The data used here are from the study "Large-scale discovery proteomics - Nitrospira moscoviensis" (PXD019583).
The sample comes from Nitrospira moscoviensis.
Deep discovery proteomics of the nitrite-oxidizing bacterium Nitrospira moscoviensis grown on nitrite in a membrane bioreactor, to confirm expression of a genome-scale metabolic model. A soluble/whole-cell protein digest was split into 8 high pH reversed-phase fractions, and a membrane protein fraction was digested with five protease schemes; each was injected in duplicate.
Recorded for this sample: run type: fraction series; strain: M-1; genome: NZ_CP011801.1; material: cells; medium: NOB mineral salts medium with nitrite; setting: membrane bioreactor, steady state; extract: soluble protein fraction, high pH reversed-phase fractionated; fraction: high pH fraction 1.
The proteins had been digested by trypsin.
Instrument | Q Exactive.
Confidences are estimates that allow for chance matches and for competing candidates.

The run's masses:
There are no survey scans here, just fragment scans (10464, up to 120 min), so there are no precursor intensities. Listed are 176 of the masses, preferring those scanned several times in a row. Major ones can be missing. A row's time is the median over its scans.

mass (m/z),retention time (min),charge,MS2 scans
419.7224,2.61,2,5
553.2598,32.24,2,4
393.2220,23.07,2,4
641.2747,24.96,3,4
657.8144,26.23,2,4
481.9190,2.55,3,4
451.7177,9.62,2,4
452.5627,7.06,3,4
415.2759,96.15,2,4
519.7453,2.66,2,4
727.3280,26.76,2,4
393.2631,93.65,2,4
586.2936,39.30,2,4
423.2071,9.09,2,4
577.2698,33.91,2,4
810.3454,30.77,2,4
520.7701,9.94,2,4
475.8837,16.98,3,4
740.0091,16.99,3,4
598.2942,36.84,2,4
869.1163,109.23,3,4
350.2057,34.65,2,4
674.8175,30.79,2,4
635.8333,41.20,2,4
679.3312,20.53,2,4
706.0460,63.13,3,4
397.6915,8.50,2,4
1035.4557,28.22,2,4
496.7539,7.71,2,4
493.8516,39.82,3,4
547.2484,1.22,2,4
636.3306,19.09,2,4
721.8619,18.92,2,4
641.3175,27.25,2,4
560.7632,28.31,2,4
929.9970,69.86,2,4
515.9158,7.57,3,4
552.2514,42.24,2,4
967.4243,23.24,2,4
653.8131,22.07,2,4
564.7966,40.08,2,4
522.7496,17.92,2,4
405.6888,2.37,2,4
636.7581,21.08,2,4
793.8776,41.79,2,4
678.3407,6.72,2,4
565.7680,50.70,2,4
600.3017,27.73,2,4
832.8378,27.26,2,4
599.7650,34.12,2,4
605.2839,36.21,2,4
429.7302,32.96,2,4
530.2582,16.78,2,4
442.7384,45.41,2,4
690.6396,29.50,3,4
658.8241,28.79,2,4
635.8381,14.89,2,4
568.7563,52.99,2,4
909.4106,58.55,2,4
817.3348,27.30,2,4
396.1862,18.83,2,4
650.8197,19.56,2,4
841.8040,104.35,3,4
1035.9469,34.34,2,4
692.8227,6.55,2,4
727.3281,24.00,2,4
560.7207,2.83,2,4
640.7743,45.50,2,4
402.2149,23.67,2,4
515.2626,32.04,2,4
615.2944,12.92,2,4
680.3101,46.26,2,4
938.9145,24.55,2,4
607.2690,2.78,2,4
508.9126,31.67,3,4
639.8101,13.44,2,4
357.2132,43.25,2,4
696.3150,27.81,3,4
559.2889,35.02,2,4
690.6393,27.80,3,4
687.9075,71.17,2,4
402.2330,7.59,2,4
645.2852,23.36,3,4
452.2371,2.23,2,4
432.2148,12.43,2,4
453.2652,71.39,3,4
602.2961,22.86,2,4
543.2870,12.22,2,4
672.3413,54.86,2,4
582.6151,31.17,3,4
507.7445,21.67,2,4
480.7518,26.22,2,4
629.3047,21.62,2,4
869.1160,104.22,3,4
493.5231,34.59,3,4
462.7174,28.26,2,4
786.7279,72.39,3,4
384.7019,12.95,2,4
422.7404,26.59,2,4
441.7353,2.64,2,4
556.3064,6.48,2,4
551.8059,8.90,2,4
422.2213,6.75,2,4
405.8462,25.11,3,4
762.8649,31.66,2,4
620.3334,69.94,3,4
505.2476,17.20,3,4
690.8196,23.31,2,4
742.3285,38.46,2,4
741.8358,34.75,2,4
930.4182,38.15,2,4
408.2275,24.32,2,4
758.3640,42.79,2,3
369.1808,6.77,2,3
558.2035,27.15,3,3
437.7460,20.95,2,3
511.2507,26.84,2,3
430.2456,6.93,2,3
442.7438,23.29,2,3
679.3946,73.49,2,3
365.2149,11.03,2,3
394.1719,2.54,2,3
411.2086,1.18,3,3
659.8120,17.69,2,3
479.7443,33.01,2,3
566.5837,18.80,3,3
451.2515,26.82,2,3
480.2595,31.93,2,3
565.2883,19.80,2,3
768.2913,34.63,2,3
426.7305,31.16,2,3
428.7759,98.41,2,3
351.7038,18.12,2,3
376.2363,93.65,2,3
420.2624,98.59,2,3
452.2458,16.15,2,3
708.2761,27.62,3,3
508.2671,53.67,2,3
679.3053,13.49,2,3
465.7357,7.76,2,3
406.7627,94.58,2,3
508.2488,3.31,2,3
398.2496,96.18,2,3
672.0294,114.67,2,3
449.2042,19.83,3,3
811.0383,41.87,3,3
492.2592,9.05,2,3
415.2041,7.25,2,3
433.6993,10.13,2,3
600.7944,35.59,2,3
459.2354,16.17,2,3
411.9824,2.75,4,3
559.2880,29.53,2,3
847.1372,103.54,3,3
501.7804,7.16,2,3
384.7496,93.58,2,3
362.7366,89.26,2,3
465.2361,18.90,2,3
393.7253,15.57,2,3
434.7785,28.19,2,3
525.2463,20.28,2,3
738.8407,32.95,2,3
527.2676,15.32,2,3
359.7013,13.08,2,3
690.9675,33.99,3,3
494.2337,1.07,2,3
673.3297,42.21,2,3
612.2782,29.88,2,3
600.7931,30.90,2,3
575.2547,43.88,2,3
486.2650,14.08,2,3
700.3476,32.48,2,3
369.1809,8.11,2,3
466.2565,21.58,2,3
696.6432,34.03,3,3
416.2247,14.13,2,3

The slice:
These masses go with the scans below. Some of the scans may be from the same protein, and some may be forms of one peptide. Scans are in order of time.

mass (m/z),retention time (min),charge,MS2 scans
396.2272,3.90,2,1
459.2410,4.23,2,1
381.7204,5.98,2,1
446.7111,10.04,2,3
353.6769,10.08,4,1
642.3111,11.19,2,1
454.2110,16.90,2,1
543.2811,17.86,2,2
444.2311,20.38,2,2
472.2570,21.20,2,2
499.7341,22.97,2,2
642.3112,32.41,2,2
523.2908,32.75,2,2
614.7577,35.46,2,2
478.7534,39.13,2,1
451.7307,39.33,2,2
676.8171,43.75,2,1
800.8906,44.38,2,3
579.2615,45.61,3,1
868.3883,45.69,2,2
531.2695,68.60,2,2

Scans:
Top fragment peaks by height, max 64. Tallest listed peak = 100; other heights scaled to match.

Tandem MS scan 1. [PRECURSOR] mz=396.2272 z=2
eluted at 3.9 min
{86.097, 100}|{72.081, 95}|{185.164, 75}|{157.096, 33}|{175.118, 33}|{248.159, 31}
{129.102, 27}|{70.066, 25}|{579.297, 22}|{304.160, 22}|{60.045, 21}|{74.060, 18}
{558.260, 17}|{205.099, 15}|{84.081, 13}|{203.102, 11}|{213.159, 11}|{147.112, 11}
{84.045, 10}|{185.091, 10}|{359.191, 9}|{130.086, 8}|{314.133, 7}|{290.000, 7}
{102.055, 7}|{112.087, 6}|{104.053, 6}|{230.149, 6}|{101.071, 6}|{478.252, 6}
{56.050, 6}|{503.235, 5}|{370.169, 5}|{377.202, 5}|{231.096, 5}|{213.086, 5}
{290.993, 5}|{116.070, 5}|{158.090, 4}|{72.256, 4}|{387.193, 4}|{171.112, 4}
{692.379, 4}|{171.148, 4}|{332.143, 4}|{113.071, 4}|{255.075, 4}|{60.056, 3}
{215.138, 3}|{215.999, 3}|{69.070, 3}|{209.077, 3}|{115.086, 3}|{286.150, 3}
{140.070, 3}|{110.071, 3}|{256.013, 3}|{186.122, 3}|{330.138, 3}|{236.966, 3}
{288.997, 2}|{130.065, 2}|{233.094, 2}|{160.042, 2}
Assignments:
86.097  immonium L/I
72.081  immonium V
185.164  a2
248.159  y2
129.102  y1-H2O
579.297  y5
74.060  immonium T
84.081  immonium K-NH3
203.102  internal TT
213.159  b2
147.112  y1
84.045  immonium E-H2O
185.091  internal TT-H2O
359.191  y3-H2O
130.086  y1-NH3
314.133  internal TTE-H2O
102.055  immonium E
230.149  y2-H2O
478.252  y4
377.202  y3
231.096  internal TE
213.086  internal TE-H2O
692.379  y6
332.143  internal TTE
215.138  internal IT
Call: VITTETK
Confidence: 99%
Protein: Pyruvate carboxylase subunit B (pycB, A0A0K2G978)

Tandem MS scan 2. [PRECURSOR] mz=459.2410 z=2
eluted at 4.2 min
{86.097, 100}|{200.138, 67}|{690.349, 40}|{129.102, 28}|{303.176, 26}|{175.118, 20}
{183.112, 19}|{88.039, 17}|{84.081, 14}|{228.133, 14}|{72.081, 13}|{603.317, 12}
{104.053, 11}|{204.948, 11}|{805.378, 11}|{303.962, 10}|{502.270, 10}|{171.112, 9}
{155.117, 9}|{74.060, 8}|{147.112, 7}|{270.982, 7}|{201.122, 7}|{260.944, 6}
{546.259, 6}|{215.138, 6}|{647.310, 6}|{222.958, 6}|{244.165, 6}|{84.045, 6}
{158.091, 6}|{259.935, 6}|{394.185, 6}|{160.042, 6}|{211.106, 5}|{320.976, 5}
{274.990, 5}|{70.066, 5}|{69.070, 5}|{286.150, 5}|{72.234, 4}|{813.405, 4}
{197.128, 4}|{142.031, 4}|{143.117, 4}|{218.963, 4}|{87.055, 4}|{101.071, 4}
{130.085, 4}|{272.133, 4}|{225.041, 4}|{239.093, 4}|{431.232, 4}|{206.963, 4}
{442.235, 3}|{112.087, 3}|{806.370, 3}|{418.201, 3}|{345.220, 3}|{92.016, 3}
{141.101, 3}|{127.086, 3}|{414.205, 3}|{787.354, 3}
Assignments:
86.097  immonium L/I
200.138  a2
690.349  y6
303.176  y2
175.118  y1
183.112  internal LS-H2O
228.133  b2
603.317  y5
502.270  y4
74.060  immonium T
201.122  internal LS
84.045  immonium Q-NH3
158.091  y1-NH3
211.106  b2-NH3
286.150  y2-NH3
87.055  a1
101.071  immonium Q
431.232  y3
112.087  immonium R-NH3
414.205  y3-NH3
Call: NLSTAQQR
Confidence: 99%
Protein: Putative PIN domain protein (NITMOv2_3141, A0A0K2GF04)

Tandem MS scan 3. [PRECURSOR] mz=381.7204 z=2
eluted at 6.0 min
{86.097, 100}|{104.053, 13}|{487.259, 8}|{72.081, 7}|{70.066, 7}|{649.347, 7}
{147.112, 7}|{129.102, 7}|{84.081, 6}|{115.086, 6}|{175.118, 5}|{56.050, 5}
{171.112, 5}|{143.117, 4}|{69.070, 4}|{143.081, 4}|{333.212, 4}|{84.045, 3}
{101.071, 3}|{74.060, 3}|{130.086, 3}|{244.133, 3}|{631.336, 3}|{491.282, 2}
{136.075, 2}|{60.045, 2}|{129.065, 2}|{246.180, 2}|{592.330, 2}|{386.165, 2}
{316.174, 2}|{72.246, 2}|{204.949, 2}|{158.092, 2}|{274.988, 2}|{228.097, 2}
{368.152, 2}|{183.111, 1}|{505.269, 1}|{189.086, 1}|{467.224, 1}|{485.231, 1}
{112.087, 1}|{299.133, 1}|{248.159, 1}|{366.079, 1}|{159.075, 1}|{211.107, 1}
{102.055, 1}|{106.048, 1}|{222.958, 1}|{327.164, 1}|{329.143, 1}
Assignments:
86.097  immonium L/I
72.081  immonium V
649.347  y7
147.112  y1
129.102  y1-H2O
84.081  immonium K-NH3
171.112  b2
143.117  a2
333.212  y3
74.060  immonium T
130.086  y1-NH3
631.336  y7-H2O
491.282  y5
60.045  immonium S
246.180  y2
592.330  y6
316.174  y7-H2O++
189.086  internal TS
159.075  internal GT
Call: IGTSASVK
Confidence: 90%
Protein: Deoxyribose-phosphate aldolase (deoC, A0A0K2GE71)

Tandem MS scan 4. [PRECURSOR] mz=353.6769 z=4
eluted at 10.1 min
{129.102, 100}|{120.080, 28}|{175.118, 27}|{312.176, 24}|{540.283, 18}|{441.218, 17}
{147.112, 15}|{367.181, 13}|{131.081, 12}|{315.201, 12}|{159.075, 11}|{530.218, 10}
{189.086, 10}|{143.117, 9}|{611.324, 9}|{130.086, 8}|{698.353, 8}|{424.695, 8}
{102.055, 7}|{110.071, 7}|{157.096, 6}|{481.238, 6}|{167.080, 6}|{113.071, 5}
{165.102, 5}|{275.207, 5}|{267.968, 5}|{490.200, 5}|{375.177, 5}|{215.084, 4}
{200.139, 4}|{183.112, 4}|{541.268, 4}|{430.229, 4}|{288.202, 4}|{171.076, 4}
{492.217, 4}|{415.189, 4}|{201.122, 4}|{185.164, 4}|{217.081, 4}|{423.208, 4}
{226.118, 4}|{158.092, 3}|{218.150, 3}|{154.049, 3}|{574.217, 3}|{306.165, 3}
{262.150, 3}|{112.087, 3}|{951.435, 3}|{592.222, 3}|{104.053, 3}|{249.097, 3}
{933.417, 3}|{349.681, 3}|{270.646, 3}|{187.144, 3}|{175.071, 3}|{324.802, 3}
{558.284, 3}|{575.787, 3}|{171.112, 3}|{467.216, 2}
Assignments:
175.118  y1
312.176  y2
540.283  y4
441.218  y3
611.324  y5
698.353  y6
102.055  immonium E
110.071  immonium H
415.189  internal DKGN
201.122  a2
423.208  y3-H2O
158.092  y1-NH3
306.165  y5++
112.087  immonium R-NH3
349.681  y6++
270.646  y4++
Call: LDKGNDASAVEHR
Confidence: 99%
Protein: DprA winged helix domain-containing protein (NITMOv2_1277, A0A0K2G9T7)

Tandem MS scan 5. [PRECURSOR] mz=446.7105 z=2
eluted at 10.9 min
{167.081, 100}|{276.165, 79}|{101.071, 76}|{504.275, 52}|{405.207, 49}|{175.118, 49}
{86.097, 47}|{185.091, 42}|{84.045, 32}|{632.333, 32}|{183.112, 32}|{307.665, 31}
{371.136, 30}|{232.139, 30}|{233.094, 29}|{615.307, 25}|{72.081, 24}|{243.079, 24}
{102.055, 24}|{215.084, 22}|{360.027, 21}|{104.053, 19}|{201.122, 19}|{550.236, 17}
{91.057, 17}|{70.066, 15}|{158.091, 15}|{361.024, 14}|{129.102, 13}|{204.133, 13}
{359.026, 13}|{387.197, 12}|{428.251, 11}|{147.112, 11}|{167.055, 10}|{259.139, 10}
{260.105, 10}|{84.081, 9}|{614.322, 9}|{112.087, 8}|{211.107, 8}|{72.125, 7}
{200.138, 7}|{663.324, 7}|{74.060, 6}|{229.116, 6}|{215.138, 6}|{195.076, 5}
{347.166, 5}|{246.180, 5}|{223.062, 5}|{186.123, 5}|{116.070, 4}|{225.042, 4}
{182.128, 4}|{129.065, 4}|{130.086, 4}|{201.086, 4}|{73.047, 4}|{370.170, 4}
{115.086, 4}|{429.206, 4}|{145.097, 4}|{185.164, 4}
Assignments:
276.165  y2
101.071  immonium Q
504.275  y4
405.207  y3
175.118  y1
84.045  immonium E-H2O
632.333  y5
307.665  y5-H2O++
371.136  b3-H2O
233.094  a2
615.307  y5-NH3
72.081  immonium V
243.079  b2-H2O
102.055  a1
104.053  immonium M
201.122  internal VE-CO
158.091  y1-NH3
387.197  y3-H2O
259.139  y2-NH3
260.105  internal MQ
614.322  y5-H2O
112.087  immonium R-NH3
211.107  internal VE-H2O
74.060  immonium T
229.116  internal VE
Call: EMQVETR
Confidence: 99%
Protein: Carboxy-terminal-processing protease (ctpA, A0A0K2GG72)

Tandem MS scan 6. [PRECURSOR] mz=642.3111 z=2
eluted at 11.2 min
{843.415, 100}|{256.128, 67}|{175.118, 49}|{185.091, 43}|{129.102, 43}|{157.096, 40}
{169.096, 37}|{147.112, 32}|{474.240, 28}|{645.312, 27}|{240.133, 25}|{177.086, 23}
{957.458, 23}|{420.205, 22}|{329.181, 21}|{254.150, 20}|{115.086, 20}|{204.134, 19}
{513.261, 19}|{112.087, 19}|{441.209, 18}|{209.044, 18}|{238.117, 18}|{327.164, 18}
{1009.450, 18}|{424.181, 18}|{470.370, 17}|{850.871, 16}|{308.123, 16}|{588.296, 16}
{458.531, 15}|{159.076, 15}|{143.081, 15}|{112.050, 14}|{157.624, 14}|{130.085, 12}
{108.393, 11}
Assignments:
843.415  y9
256.128  b3
185.091  b2
129.102  y1-H2O
157.096  a2
169.096  internal PA
147.112  y1
645.312  y7
240.133  internal PAA
957.458  y10
420.205  y4
115.086  internal AA-CO
441.209  b5
238.117  b3-H2O
327.164  b4
424.181  b5-NH3
588.296  y6
159.076  internal TG
143.081  internal AA
130.085  y1-NH3
Call: SPAANPTGPASGEK
Confidence: 99%
Protein: Sulfatase-modifying factor enzyme-like domain-containing protein (NITMOv2_3784, A0A0K2GGU1)

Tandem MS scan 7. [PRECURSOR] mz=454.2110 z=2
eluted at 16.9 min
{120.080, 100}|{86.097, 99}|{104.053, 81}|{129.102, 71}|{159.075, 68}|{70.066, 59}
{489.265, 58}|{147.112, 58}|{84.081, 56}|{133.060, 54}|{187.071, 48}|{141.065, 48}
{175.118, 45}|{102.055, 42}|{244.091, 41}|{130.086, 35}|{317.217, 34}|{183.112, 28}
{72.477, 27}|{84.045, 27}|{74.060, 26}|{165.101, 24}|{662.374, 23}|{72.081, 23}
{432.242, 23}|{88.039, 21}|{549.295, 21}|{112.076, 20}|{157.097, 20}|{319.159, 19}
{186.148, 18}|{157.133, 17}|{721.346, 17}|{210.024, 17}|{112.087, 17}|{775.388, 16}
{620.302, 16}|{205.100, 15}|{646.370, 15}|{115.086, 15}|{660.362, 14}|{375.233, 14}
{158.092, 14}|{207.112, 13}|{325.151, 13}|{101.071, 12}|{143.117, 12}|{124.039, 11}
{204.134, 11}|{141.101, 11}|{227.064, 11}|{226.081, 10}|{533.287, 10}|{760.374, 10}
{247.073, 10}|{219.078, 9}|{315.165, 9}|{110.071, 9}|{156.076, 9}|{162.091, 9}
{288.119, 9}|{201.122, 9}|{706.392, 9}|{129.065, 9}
Assignments:
86.097  immonium L/I
104.053  immonium M
129.102  y1-H2O
159.075  a2
489.265  y5
147.112  y1
84.081  immonium K-NH3
187.071  b2
102.055  immonium E
130.086  y1-NH3
317.217  y3
84.045  immonium E-H2O
74.060  immonium T
432.242  y4
721.346  y7
620.302  y6
288.119  b3
Call: GETMGN(+0.98)GLK
Confidence: 99%
Protein: Histidine biosynthesis bifunctional protein HisIE (hisI, A0A0K2G8U1)

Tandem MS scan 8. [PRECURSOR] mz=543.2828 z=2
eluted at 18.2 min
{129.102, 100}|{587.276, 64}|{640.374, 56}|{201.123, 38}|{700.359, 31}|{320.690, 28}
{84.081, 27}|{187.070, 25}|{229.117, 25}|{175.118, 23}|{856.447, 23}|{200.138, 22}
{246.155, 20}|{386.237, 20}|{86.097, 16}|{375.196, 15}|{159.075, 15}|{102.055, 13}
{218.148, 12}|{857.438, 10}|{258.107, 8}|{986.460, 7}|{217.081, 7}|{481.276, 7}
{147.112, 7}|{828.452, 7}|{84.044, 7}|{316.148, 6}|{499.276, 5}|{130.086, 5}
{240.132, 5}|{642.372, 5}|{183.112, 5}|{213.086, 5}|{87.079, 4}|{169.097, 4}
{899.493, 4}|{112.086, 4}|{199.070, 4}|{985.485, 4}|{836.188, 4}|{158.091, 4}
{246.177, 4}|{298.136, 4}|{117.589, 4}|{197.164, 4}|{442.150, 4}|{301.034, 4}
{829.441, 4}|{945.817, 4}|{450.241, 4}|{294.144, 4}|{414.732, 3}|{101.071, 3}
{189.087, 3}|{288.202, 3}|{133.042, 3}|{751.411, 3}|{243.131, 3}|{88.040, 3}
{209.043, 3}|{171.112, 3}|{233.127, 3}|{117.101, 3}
Assignments:
587.276  y5
700.359  y6
84.081  immonium K-NH3
187.070  b2
175.118  y1
246.155  y2
86.097  immonium L/I
375.196  y3
159.075  a2
102.055  immonium E
258.107  b3
481.276  b5-H2O
828.452  y7
84.044  immonium E-H2O
899.493  y8
112.086  immonium R-NH3
158.091  y1-NH3
294.144  y5++
414.732  y7++
88.040  a1
Call: DAAKLPDEAR
Confidence: 99%
Protein: Carboxy-terminal-processing protease (ctpA, A0A0K2GG72)

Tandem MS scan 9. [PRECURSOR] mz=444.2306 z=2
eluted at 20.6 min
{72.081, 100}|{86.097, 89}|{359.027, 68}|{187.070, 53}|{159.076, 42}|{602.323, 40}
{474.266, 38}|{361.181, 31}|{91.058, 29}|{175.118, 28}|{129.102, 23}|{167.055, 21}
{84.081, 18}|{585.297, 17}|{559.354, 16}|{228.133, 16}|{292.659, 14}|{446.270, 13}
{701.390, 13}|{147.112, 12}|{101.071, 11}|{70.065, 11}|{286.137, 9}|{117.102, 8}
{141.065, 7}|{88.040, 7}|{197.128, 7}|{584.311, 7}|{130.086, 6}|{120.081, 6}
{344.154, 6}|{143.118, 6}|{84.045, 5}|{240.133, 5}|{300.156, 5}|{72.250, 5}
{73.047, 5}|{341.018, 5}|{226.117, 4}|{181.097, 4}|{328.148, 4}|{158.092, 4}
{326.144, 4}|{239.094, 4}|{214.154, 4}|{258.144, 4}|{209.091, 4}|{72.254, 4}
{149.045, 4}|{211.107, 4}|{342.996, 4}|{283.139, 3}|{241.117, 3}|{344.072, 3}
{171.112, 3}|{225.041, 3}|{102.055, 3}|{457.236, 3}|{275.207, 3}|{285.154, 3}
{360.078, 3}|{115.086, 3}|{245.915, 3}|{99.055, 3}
Assignments:
72.081  immonium V
86.097  immonium L/I
187.070  b2
159.076  a2
602.323  y5
474.266  y4
361.181  y3
175.118  y1
585.297  y5-NH3
228.133  internal VQ
292.659  y5-H2O++
701.390  y6
101.071  immonium Q
286.137  b3
88.040  a1
344.154  y3-NH3
143.118  internal AV-CO
84.045  immonium E-H2O
300.156  internal IGE
158.092  y1-NH3
258.144  a3
171.112  internal AV
102.055  immonium E
457.236  y4-NH3
Call: DAVQIGER
Confidence: 99%
Protein: Adenine phosphoribosyltransferase (apt, A0A0K2G9E4)

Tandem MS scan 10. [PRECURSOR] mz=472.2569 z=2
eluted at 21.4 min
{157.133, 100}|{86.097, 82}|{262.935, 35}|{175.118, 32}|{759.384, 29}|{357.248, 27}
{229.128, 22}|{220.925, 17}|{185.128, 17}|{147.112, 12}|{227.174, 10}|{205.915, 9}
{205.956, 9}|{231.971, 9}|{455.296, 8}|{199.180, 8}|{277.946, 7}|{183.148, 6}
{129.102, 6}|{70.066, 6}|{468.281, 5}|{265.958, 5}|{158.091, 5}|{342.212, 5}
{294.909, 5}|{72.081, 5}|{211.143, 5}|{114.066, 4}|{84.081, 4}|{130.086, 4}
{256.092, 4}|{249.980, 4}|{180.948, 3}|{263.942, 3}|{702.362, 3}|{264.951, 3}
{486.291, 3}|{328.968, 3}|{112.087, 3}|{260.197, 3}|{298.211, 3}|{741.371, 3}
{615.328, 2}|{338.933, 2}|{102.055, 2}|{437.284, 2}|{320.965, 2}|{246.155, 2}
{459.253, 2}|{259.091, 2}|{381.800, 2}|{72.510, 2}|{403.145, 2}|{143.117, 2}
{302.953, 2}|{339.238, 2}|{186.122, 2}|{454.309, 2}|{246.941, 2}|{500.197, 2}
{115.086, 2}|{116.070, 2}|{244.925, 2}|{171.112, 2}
Assignments:
157.133  a2
86.097  immonium L/I
759.384  y7
357.248  y3
185.128  b2
147.112  y1
183.148  internal PI-CO
129.102  y1-H2O
70.066  immonium P
468.281  y4-H2O
211.143  internal PI
84.081  immonium K-NH3
130.086  y1-NH3
702.362  y6
486.291  y4
260.197  y2
741.371  y7-H2O
615.328  y5
102.055  immonium E
259.091  internal EE
403.145  internal GSEE
143.117  internal IG-CO
339.238  y3-H2O
171.112  internal IG
Call: AIGSEEPIK
Confidence: 99%
Protein: Pyruvate carboxylase subunit B (pycB, A0A0K2G978)

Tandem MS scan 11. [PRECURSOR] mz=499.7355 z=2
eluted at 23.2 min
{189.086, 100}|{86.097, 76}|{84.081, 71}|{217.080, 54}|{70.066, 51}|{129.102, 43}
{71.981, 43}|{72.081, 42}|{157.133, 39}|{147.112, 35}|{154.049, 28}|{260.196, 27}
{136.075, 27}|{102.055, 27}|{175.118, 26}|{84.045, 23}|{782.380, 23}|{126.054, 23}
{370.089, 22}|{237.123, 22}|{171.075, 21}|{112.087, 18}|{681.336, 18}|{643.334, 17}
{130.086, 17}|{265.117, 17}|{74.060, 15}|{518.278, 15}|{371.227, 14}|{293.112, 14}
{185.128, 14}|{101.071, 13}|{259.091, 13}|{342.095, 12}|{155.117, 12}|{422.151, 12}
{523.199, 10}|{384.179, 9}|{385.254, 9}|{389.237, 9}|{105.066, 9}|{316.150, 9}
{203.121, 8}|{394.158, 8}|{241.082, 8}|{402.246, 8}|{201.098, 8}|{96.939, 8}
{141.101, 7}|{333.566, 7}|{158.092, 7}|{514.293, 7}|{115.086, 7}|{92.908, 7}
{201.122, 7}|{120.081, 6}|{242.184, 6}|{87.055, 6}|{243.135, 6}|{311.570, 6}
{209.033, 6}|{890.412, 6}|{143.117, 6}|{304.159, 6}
Assignments:
189.086  a2
86.097  immonium L/I
84.081  immonium K-NH3
217.080  b2
129.102  y1-H2O
147.112  y1
260.196  y2
136.075  immonium Y
102.055  immonium E
84.045  immonium E-H2O
782.380  y6
681.336  y5
130.086  y1-NH3
74.060  immonium T
518.278  y4
371.227  y3-H2O
422.151  internal YEE
523.199  internal ETYE
389.237  y3
394.158  internal ETY
242.184  y2-H2O
Call: SETYEELK
Confidence: 99%
Protein: Carboxy-terminal-processing protease (ctpA, A0A0K2GG72)

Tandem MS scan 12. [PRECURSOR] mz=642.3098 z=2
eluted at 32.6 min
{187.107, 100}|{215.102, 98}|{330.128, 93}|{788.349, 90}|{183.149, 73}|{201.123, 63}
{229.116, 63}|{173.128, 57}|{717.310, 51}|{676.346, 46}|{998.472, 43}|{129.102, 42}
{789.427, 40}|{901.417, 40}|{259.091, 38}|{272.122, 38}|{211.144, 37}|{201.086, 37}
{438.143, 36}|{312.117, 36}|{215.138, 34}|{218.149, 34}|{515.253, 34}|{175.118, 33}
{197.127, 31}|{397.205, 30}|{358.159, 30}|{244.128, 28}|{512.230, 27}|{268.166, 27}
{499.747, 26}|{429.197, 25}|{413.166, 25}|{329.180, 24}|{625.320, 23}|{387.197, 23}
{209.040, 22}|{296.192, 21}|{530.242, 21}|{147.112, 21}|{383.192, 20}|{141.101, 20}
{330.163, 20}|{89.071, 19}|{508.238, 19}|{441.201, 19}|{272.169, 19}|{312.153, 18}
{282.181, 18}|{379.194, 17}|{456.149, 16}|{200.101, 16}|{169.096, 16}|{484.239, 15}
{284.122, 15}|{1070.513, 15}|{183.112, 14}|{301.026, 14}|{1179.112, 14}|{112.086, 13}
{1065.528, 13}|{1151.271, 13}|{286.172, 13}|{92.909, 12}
Assignments:
187.107  a2
215.102  b2
788.349  y7
717.310  y6
515.253  y4
175.118  y1
268.166  internal VAP
499.747  y9++
387.197  y3
383.192  b4
282.181  internal APL
484.239  internal PLASD
112.086  immonium R-NH3
Call: DVAPLASDQPDR
Confidence: 99%
Protein: Putative Uncharacterized ABC-type transport system, permease component YbbP (NITMOv2_0267, A0A0K2G6V5)

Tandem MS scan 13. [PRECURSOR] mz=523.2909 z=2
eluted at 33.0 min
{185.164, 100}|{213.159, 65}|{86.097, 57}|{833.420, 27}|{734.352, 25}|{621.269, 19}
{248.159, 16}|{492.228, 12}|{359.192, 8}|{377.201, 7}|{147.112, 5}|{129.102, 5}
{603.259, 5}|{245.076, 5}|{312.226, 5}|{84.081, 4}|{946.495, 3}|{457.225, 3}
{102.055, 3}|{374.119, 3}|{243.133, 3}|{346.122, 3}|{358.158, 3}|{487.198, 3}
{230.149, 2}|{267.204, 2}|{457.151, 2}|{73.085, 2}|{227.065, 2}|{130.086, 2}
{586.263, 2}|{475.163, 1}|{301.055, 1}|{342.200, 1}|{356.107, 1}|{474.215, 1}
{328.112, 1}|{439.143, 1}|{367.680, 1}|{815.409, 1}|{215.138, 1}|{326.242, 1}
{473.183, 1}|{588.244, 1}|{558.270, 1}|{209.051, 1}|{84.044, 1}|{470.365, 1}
Assignments:
185.164  a2
213.159  b2
86.097  immonium L/I
833.420  y7
734.352  y6
621.269  y5
248.159  y2
492.228  y4
359.192  y3-H2O
377.201  y3
147.112  y1
129.102  y1-H2O
603.259  y5-H2O
245.076  internal ED
312.226  b3
84.081  immonium K-NH3
946.495  y8
457.225  internal VIED
102.055  immonium E
374.119  internal EDE
243.133  internal IE
346.122  internal DET
358.158  internal IED
487.198  internal IEDE
230.149  y2-H2O
227.065  internal ED-H2O
130.086  y1-NH3
475.163  internal EDET
342.200  internal VIE
356.107  internal EDE-H2O
474.215  y4-H2O
328.112  internal DET-H2O
367.680  y6++
815.409  y7-H2O
215.138  internal IE-CO
326.242  internal LVI
84.044  immonium E-H2O
Call: VLVIEDETK
Confidence: 99%
Protein: DNA-binding response regulator in two-component regulatory system with CusS (cusR, A0A0K2G6T7)

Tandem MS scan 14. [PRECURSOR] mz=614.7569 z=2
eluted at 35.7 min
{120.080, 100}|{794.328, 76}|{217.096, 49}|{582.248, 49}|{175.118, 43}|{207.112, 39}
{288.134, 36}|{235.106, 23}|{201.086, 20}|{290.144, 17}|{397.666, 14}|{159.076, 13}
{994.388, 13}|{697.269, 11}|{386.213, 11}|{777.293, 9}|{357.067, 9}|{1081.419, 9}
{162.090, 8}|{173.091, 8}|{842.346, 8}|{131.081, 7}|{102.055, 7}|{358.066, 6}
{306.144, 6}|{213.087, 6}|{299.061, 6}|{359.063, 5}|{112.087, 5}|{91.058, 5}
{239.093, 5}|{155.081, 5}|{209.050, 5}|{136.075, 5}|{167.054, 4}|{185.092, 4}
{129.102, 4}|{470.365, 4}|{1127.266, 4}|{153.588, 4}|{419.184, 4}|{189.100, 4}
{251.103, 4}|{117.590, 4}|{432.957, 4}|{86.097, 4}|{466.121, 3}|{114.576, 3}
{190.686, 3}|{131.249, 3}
Assignments:
120.080  immonium F
794.328  y6
217.096  b2-H2O
582.248  y4
175.118  y1
207.112  a2
288.134  b3-H2O
235.106  b2
201.086  internal AE
290.144  y2
397.666  y6++
159.076  internal SA
994.388  y8
697.269  y5
777.293  y6-NH3
1081.419  y9
173.091  internal AE-CO
131.081  internal SA-CO
102.055  immonium E
306.144  b3
213.087  internal PD
112.087  immonium R-NH3
136.075  immonium Y
185.092  internal PD-CO
419.184  y3
Call: FSAEPDYEDR
Confidence: 99%
Protein: Sulfatase-modifying factor enzyme-like domain-containing protein (NITMOv2_3784, A0A0K2GGU1)

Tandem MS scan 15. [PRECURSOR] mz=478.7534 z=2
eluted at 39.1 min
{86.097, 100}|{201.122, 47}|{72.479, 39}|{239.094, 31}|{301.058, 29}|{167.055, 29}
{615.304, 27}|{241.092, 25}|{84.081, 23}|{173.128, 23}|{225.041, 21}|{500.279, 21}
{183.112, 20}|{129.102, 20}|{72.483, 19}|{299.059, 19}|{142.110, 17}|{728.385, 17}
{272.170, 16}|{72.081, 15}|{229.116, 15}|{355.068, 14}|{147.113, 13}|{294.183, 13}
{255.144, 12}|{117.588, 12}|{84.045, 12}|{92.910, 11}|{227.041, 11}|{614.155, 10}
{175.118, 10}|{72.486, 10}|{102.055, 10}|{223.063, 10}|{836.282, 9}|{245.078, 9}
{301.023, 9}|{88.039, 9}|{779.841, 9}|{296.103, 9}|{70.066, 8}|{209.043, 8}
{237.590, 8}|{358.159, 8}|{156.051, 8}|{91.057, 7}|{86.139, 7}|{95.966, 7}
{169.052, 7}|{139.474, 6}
Assignments:
86.097  immonium L/I
201.122  a2
615.304  y5
500.279  y4
728.385  y6
272.170  y2
72.081  immonium V
229.116  b2
255.144  y2-NH3
84.045  immonium E-H2O
175.118  y1
102.055  a1
88.039  immonium D
70.066  immonium P
358.159  internal LDE
Call: EVLDEVPR
Confidence: 98%
Protein: Pyruvate carboxylase subunit B (pycB, A0A0K2G978)

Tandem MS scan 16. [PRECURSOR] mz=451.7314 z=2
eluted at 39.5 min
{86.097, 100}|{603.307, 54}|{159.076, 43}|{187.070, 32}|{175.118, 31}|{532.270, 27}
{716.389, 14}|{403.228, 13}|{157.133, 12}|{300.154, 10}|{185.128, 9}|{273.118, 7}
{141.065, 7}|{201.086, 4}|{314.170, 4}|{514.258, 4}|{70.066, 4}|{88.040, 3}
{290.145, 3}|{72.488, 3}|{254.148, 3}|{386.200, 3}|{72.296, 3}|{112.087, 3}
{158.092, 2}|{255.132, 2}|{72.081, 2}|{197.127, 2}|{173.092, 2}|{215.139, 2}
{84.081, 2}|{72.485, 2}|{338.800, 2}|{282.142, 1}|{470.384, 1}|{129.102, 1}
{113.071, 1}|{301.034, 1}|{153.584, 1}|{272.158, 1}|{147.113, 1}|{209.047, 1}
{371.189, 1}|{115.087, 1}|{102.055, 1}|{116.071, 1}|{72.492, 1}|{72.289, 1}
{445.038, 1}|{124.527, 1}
Assignments:
86.097  immonium L/I
603.307  y5
159.076  a2
187.070  b2
175.118  y1
532.270  y4
716.389  y6
403.228  y3
157.133  internal AL-CO
300.154  b3
185.128  internal AL
273.118  y2-NH3
201.086  internal AE
314.170  internal LAE
514.258  y4-H2O
88.040  a1
290.145  y2
386.200  y3-NH3
112.087  immonium R-NH3
158.092  y1-NH3
173.092  internal AE-CO
282.142  b3-H2O
272.158  a3
371.189  b4
102.055  immonium E
Call: DALAEIDR
Confidence: 99%
Protein: Isoleucine--tRNA ligase (ileS, A0A0K2G8W7)

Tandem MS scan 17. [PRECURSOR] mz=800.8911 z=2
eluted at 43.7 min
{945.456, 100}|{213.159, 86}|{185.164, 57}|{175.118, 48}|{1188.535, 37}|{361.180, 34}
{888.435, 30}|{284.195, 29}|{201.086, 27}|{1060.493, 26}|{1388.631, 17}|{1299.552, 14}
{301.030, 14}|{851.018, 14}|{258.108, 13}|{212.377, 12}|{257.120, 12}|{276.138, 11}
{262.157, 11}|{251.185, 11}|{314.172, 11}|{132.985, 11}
Assignments:
945.456  y9
213.159  b2
185.164  a2
175.118  y1
1188.535  y12
361.180  y3
888.435  y8
284.195  b3
201.086  internal AE
1060.493  y10
1388.631  y14
258.108  internal AEG
314.172  internal LAE
Call: VLAEGAN(+0.98)GPTTLDADR
Confidence: 99%
Protein: Glutamate dehydrogenase (gdhA, A0A0K2G876)

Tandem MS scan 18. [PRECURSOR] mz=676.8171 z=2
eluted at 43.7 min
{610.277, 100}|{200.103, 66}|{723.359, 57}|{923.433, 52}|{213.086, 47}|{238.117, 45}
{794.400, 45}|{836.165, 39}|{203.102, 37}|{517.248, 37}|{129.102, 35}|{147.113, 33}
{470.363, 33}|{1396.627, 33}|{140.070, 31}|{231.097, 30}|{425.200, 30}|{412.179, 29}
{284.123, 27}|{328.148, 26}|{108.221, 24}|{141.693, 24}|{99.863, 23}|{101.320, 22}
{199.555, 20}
Assignments:
610.277  y5
200.103  internal AQ
723.359  y6
923.433  y8
213.086  b2-H2O
794.400  y7
203.102  a2
517.248  y9-H2O++
129.102  y1-H2O
147.113  y1
231.097  b2
425.200  y3
412.179  b4-H2O
284.123  b3-H2O
Call: ETAQEAIGQYDK
Confidence: 99%
Protein: Uncharacterized protein (NITMOv2_1002, A0A0K2G9A6)

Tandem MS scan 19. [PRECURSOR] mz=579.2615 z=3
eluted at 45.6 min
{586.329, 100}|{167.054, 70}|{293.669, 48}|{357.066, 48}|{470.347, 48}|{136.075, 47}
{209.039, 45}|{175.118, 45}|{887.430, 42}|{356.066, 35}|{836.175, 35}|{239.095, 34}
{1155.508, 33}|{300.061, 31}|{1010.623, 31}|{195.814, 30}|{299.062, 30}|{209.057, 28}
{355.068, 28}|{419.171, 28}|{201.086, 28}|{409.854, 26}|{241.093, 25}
Assignments:
586.329  y5
293.669  y5++
136.075  immonium Y
175.118  y1
887.430  y8
201.086  b2
Call: AEVGDDVYGEDPTVNR
Confidence: 90%
Protein: L-allo-threonine aldolase (ltaA, A0A0K2GAZ3)

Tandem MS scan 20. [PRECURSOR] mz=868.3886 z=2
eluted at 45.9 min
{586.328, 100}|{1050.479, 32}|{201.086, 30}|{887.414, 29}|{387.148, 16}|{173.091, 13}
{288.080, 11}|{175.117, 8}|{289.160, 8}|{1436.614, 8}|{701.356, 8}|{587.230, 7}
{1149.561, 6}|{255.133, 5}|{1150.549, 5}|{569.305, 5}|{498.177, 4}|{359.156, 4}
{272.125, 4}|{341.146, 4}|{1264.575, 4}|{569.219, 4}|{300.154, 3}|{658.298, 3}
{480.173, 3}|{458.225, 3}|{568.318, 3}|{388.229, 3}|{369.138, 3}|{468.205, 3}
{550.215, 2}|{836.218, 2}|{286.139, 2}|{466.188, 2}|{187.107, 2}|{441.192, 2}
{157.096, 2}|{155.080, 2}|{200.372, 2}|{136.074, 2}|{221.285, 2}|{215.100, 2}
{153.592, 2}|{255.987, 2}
Same neutral mass as scan 19, in a different charge state and at about the same time. Recurring here: scan 19's b2, y1, y5 and y8.
Assignments:
586.328  y5
1050.479  y9
201.086  b2
887.414  y8
387.148  internal VGDD
173.091  a2
288.080  internal GDD
175.117  y1
289.160  y2
1436.614  y13
701.356  y6
587.230  b6
1149.561  y10
569.305  y5-NH3
1264.575  y11
569.219  b6-H2O
300.154  b3
568.318  y5-H2O
388.229  y3
286.139  internal EVG
187.107  internal DV-CO
157.096  internal VG
136.074  immonium Y
215.100  internal DV
Call: AEVGDDVYGEDPTVNR
Confidence: 99%
Protein: L-allo-threonine aldolase (ltaA, A0A0K2GAZ3)

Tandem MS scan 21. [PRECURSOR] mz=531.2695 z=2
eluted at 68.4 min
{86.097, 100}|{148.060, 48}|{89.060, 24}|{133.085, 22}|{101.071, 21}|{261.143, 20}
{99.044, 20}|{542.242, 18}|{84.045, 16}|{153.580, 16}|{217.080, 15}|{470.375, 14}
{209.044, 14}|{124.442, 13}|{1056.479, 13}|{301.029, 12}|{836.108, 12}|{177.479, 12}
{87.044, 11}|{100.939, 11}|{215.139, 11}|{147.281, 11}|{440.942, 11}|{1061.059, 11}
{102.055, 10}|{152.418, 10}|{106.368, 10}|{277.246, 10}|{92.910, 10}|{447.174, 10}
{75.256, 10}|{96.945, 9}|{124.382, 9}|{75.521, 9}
Assignments:
86.097  immonium L/I
148.060  y1
101.071  immonium Q
261.143  y2
542.242  b5-H2O
84.045  immonium E-H2O
217.080  b2
102.055  immonium E
447.174  b4
Call: TDETLIQLE
Confidence: 98%
Protein: Pyruvate carboxylase subunit B (pycB, A0A0K2G978)

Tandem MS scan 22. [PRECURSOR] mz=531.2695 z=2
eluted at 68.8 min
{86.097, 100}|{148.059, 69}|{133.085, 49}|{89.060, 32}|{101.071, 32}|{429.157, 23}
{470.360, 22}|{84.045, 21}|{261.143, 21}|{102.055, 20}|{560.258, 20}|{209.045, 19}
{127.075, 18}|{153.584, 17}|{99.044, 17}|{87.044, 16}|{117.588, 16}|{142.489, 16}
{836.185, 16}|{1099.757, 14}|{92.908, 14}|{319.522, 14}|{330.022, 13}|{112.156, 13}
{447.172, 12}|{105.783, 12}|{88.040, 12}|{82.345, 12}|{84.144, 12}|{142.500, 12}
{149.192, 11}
The same precursor as scan 21 and at about the same time. The peaks in common include that scan's b4, y1 and y2.
Assignments:
86.097  immonium L/I
148.059  y1
101.071  immonium Q
429.157  b4-H2O
84.045  immonium E-H2O
261.143  y2
102.055  immonium E
560.258  b5
447.172  b4
88.040  immonium D
Call: TDETLIQLE
Confidence: 99%
Protein: Pyruvate carboxylase subunit B (pycB, A0A0K2G978)

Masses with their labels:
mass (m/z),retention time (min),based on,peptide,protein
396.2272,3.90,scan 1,VITTETK,pycB
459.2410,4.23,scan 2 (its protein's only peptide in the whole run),NLSTAQQR,Putative PIN domain protein (A0A0K2GF04) (rests on one peptide)
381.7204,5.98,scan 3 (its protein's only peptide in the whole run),IGTSASVK,deoC (rests on one peptide)
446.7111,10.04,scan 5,EMQVETR,ctpA
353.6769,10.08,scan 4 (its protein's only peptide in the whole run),LDKGNDASAVEHR,DprA winged helix domain-containing protein (A0A0K2G9T7) (rests on one peptide)
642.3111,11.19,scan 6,SPAANPTGPASGEK,Sulfatase-modifying factor enzyme-like domain-containing protein (A0A0K2GGU1)
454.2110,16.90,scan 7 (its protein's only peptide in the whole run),GETMGN(+0.98)GLK,hisI (rests on one peptide)
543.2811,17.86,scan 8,DAAKLPDEAR,ctpA
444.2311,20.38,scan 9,DAVQIGER,apt
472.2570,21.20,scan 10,AIGSEEPIK,pycB
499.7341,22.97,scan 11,SETYEELK,ctpA
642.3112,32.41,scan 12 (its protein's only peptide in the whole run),DVAPLASDQPDR,"Putative Uncharacterized ABC-type transport system, permease component YbbP (A0A0K2G6V5) (rests on one peptide)"
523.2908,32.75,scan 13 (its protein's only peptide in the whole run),VLVIEDETK,cusR (rests on one peptide)
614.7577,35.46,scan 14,FSAEPDYEDR,Sulfatase-modifying factor enzyme-like domain-containing protein (A0A0K2GGU1)
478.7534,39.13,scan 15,EVLDEVPR,pycB
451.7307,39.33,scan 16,DALAEIDR,ileS
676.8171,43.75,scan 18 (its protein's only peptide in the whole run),ETAQEAIGQYDK,Uncharacterized protein (A0A0K2G9A6) (rests on one peptide)
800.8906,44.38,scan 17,VLAEGAN(+0.98)GPTTLDADR,gdhA
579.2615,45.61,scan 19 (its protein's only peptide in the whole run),AEVGDDVYGEDPTVNR,ltaA (rests on one peptide)
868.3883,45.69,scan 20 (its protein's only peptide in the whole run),AEVGDDVYGEDPTVNR,ltaA (rests on one peptide)
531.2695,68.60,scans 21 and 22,TDETLIQLE,pycB

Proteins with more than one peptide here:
- Scans 1, 10, 15, 21 and 22: 4 peptides of Pyruvate carboxylase subunit B (pycB, A0A0K2G978). These scans cover residues 360-367, 401-407, 429-437 and 643-651 of its 651 residues.
- Scans 5, 8 and 11: 3 peptides of Carboxy-terminal-processing protease (ctpA, A0A0K2GG72). These scans cover residues 37-44, 92-98 and 390-399 of its 442 residues.
- Scans 6 and 14: 2 peptides of Sulfatase-modifying factor enzyme-like domain-containing protein (NITMOv2_3784, A0A0K2GGU1). These scans cover residues 226-239 and 260-269 of its 281 residues.